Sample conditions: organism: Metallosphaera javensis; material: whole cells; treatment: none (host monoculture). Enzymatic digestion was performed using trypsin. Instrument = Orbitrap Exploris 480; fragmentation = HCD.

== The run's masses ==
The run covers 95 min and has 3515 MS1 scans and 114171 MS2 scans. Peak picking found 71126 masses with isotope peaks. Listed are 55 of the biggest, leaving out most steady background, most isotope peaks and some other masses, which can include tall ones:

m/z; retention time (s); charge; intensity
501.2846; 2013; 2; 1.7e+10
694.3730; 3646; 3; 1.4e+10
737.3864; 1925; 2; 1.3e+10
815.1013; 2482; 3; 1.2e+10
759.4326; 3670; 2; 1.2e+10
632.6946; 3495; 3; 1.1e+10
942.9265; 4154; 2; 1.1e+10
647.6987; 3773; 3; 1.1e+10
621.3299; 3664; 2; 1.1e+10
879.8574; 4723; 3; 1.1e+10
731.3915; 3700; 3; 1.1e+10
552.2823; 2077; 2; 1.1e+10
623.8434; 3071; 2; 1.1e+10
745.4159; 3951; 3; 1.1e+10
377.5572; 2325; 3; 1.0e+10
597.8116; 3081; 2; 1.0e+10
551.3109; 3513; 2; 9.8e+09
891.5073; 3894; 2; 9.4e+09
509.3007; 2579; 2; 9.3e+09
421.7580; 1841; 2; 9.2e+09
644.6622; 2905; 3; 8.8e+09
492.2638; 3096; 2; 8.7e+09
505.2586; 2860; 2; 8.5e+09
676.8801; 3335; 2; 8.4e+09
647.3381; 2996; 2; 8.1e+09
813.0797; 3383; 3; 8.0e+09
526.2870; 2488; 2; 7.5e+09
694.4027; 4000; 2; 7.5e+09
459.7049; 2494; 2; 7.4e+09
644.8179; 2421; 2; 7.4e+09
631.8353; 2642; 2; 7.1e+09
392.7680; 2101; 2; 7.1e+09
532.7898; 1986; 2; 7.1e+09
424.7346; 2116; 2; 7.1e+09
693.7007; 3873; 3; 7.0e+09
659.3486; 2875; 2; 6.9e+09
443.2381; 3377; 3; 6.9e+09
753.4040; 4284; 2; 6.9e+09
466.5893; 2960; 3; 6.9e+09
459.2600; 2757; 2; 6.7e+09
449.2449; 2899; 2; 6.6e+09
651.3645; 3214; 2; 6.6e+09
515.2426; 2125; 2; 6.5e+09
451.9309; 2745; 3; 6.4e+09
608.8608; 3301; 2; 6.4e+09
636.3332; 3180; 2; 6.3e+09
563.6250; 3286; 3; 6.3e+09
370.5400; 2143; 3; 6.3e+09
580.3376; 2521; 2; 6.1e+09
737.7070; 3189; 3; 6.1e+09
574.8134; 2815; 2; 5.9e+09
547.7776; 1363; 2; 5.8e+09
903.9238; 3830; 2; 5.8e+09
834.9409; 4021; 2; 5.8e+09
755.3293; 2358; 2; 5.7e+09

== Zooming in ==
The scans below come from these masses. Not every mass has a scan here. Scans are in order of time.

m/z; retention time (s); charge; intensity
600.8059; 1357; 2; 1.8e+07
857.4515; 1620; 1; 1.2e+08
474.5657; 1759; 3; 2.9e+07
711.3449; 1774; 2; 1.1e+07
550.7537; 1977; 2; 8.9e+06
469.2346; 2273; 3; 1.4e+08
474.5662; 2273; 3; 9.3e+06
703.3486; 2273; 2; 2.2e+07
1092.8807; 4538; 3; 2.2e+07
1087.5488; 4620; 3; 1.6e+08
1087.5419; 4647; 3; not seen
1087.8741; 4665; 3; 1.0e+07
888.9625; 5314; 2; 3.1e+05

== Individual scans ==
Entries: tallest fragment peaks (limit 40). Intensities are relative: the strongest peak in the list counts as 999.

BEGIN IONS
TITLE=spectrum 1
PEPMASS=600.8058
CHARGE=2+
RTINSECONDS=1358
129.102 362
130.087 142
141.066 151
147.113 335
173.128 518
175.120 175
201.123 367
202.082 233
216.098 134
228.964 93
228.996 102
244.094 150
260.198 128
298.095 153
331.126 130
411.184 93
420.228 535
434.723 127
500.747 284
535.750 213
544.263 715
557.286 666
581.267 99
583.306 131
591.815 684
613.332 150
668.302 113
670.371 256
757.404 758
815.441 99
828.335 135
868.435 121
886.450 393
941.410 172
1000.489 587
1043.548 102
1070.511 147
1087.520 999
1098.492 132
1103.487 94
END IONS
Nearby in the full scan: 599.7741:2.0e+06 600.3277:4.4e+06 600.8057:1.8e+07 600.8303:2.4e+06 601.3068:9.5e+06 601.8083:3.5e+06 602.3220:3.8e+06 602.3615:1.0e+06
Assignments: no ion series assigned
Rank 1: not identified

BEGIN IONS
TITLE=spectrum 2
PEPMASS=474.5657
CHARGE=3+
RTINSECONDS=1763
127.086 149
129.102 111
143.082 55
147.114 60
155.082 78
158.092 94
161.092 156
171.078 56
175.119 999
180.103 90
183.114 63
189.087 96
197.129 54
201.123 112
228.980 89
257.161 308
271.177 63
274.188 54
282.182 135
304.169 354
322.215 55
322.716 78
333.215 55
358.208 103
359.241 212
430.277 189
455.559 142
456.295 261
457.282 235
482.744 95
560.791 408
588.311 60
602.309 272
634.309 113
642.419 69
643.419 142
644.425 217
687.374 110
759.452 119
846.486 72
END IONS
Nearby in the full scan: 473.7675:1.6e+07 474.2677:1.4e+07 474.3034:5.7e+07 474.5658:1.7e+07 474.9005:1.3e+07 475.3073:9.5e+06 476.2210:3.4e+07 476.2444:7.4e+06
Assignments:
y1 175.119
y9 2+ 560.791
y4 2+ 304.169
y10-CH4SO 2+ 602.309
a2 127.086
y11 3+ 455.559
y10 2+ 634.309
y7 2+ 482.744
y1-NH3 158.092
b2 155.082
Rank 1: GPM[+15.9949]GVIEDERFR [very likely]

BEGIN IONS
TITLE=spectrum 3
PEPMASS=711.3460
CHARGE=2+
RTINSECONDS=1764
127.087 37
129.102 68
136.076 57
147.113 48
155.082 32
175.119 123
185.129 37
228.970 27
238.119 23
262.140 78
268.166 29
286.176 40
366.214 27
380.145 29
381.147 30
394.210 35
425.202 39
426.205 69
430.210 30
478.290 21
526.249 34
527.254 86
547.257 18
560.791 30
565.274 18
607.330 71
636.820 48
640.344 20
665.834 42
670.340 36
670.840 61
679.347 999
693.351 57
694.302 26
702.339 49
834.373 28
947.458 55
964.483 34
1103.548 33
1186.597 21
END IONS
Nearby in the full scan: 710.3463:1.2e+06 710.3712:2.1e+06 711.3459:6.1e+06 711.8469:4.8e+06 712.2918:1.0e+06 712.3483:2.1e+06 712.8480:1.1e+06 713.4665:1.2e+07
Same neutral mass as scan 2, at another charge and at about the same time. Recurring here: scan 2's b2, y1 and y9 2+.
Assignments:
parent-CH4SO 2+ 679.347
y1 175.119
y4 607.330
y6 2+ 426.205
y7-NH3 947.458
parent-H2O 2+ 702.339
a2 127.087
b5-CH4SO 394.210
y7 964.483
y9-NH3 1103.548
b2 155.082
y9 2+ 560.791
y6-NH3 834.373
b3-CH4SO 238.119
y3 478.290
Rank 1: GPM[+15.9949]GVIEDERFR [near certain]

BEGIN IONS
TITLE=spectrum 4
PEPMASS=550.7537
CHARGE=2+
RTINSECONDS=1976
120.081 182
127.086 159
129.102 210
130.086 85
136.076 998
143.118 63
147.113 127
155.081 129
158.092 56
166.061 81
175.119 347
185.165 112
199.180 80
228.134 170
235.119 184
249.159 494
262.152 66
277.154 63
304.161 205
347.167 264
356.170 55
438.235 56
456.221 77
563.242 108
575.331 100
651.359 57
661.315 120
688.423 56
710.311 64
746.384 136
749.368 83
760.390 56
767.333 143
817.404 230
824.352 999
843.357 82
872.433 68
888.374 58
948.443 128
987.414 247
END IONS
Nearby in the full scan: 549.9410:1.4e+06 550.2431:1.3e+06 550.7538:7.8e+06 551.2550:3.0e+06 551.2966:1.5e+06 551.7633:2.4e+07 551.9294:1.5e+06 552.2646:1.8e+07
Assignments:
y8 824.352
imm Y 136.076
a2 249.159
y1 175.119
y3 347.167
y9 987.414
imm F 120.081
y7 767.333
y5 563.242
y6 710.311
b2 277.154
y1-NH3 158.092
Rank 1: LYGGFTDGDR [near certain]

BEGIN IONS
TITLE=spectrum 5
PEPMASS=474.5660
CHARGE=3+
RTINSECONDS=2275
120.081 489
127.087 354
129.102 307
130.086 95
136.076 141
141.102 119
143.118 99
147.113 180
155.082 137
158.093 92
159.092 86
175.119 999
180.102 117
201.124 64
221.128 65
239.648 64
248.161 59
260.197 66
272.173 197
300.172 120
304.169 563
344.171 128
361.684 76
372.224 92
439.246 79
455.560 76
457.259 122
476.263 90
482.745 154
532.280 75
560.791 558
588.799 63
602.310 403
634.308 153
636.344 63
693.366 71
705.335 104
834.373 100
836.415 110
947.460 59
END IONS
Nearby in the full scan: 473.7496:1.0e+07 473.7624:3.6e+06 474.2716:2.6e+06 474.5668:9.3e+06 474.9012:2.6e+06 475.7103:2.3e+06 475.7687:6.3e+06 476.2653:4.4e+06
The same precursor as scan 2, but 9 min later. Recurring here: scan 2's b2, y1, y4 2+, y7 2+, y9 2+, y10 2+ and y11 3+.
Assignments:
y1 175.119
y4 2+ 304.169
y9 2+ 560.791
imm F 120.081
y10-CH4SO 2+ 602.310
a2 127.087
y7 2+ 482.745
y10 2+ 634.308
b2 155.082
y5-NH3 705.335
y6-NH3 834.373
y1-NH3 158.093
y11 3+ 455.560
y5 2+ 361.684
y8 2+ 532.280
y3 2+ 239.648
y7-NH3 947.460
Rank 1: GPM[+15.9949]GVIEDERFR [near certain]

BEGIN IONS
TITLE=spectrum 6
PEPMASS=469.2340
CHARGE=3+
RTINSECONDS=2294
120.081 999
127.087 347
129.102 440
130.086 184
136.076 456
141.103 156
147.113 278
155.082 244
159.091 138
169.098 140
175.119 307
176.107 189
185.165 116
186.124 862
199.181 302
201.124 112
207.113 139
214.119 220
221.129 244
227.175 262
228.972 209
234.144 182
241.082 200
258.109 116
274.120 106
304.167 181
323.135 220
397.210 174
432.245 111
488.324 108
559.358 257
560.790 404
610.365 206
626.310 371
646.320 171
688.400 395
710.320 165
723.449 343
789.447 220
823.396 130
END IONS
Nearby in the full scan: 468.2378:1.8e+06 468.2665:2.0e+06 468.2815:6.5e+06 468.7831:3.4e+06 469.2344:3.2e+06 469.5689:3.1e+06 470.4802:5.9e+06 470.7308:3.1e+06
Compared with scan 2, the neutral mass is about 16.00 Da lighter. Shared peaks include that scan's b2, y1, y4 2+ and y9 2+. Shifted by that mass, divided by the ion's charge: scan 2's y10 2+ to 626.310.
Assignments:
imm F 120.081
y9 2+ 560.790
y10 2+ 626.310
a2 127.087
y1 175.119
b2 155.082
y4 2+ 304.167
Rank 1: GPMGVIEDERFR [very likely]

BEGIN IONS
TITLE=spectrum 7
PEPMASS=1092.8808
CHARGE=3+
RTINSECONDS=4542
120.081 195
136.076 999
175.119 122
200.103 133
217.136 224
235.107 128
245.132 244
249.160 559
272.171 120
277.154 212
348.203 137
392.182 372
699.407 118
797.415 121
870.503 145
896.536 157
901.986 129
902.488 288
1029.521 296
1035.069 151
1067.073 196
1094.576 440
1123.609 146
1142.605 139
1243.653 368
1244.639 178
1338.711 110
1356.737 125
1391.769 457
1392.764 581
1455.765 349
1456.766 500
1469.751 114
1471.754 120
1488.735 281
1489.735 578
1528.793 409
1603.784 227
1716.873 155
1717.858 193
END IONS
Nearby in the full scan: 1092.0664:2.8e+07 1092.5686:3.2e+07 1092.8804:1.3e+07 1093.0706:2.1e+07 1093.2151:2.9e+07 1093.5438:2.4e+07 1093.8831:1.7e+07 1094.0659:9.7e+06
Assignments:
imm Y 136.076
y14-CH4SO isotope 1392.764
a2 249.160
y14 isotope 1456.766
y14-CH4SO 1391.769
b3 392.182
y14 1455.765
b2 277.154
imm F 120.081
y9 896.536
internal-PLH 348.203
y17 2+ 901.986
y1 175.119
y2 272.171
Rank 1: YLDFNDTYLSLEPLHPSDM[+15.9949]IGGLLAVNPR [very likely]

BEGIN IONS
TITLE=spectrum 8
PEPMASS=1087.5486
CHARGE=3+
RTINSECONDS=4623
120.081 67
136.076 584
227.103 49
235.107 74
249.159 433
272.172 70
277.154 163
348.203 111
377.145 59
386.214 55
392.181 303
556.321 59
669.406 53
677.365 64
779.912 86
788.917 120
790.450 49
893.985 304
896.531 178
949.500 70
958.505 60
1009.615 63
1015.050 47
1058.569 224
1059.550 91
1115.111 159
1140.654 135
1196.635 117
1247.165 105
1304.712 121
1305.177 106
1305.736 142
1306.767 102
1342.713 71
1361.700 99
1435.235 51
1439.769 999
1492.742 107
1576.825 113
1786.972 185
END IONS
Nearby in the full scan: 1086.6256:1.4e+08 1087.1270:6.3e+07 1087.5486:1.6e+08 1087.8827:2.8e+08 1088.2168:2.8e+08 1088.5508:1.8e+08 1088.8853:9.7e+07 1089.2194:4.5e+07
Compared with scan 7, the neutral mass is about 16.00 Da lighter. The peaks in common include scan 7's b2, b3, y2 and y9. Shifted by that mass, divided by the ion's charge: scan 7's y14 to 1439.769, y17 2+ to 893.985.
Assignments:
y14 1439.769
imm Y 136.076
a2 249.159
y17 2+ 893.985
b3 392.181
y20 2+ 1058.569
y17 1786.972
y9 896.531
b2 277.154
y21 2+ 1115.111
y11 1140.654
y15 2+ 788.917
y22 2+ 1196.635
y15 1576.825
internal-PLH 348.203
y27 2+ 1492.742
y23 2+ 1247.165
y25 2+ 1361.700
y15-H2O 2+ 779.912
y13 1342.713
y18-H2O 2+ 949.500
y2 272.172
imm F 120.081
y10 1009.615
y18 2+ 958.505
internal-DFN 377.145
y5 556.321
y3 386.214
y6 669.406
y26 2+ 1435.235
internal-EP 227.103
y19 2+ 1015.050
Rank 1: YLDFNDTYLSLEPLHPSDMIGGLLAVNPR [near certain]

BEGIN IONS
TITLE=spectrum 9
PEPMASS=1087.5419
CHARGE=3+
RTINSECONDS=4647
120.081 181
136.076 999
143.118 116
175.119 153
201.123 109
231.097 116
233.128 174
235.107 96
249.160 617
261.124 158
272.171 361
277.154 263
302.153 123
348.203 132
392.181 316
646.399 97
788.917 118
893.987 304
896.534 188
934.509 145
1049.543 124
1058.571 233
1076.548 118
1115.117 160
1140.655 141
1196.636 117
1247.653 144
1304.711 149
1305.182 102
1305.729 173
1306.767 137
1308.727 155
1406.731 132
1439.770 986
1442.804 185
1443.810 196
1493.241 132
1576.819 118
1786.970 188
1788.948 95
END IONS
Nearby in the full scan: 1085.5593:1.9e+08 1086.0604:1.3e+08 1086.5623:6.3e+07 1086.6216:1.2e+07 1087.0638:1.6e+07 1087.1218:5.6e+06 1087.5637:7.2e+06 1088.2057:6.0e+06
Same precursor as scan 8 and at about the same time. The peaks in common include scan 8's y14, y15, y15 2+, y17, y17 2+, y20 2+, y21 2+ and y22 2+.
Assignments:
imm Y 136.076
y14 1439.770
a2 249.160
y2 272.171
b3 392.181
y17 2+ 893.987
b2 277.154
y20 2+ 1058.571
y17 1786.970
y9 896.534
imm F 120.081
y21 2+ 1115.117
y1 175.119
y11 1140.655
internal-PLH 348.203
internal-MIG 302.153
y15 1576.819
y15 2+ 788.917
y22 2+ 1196.636
internal-LS 201.123
Rank 1: YLDFNDTYLSLEPLHPSDMIGGLLAVNPR [very likely]

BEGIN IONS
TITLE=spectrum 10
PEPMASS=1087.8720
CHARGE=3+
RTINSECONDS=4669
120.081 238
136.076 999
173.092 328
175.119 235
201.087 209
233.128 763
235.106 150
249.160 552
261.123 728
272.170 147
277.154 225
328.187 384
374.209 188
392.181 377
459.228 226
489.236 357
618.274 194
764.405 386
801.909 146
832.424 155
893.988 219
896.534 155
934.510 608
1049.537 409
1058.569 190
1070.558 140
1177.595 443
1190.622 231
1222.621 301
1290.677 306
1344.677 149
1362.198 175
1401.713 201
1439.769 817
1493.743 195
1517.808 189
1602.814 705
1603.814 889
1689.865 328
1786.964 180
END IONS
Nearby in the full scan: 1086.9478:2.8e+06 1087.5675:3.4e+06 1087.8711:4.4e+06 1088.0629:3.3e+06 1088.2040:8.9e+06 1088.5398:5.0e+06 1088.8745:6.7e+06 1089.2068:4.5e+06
Compared with scan 8, this peptide measures about 0.97 Da heavier. The peaks in common include scan 8's b2, b3, y2, y9, y14, y17, y17 2+ and y20 2+. Shifted by that mass, divided by the ion's charge: scan 8's y25 2+ to 1362.198.
Assignments:
imm Y 136.076
y14 1439.769
a2 249.160
b3 392.181
imm F 120.081
y1 175.119
b2 277.154
y17 2+ 893.988
y20 2+ 1058.569
y17 1786.964
y25 2+ 1362.198
y9 896.534
y2 272.170
Rank 1: YLDFN[+0.9840]DTYLSLEPLHPSDMIGGLLAVNPR [likely]

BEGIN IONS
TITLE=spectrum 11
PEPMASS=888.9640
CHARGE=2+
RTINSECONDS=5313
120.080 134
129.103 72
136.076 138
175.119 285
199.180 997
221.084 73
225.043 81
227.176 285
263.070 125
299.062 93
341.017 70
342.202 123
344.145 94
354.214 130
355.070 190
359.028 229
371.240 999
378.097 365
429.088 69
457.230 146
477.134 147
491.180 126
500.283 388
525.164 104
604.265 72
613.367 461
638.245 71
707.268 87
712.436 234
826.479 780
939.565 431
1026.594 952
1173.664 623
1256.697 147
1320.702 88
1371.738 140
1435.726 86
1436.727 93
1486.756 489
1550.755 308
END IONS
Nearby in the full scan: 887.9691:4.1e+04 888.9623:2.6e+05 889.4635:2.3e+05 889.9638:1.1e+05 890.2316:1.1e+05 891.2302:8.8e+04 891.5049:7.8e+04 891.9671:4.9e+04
Assignments: no ion series assigned
Rank 1: none found

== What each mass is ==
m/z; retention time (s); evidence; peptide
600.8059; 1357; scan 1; not assigned
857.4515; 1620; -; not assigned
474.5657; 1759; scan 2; GPM[+15.9949]GVIEDERFR
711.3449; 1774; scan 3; GPM[+15.9949]GVIEDERFR
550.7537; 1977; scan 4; LYGGFTDGDR
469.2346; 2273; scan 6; GPMGVIEDERFR
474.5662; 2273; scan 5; GPM[+15.9949]GVIEDERFR
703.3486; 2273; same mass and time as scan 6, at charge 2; GPMGVIEDERFR
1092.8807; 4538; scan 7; YLDFNDTYLSLEPLHPSDM[+15.9949]IGGLLAVNPR
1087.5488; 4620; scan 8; YLDFNDTYLSLEPLHPSDMIGGLLAVNPR
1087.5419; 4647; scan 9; YLDFNDTYLSLEPLHPSDMIGGLLAVNPR
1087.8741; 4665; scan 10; YLDFN[+0.9840]DTYLSLEPLHPSDMIGGLLAVNPR (uncertain)
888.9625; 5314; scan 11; not assigned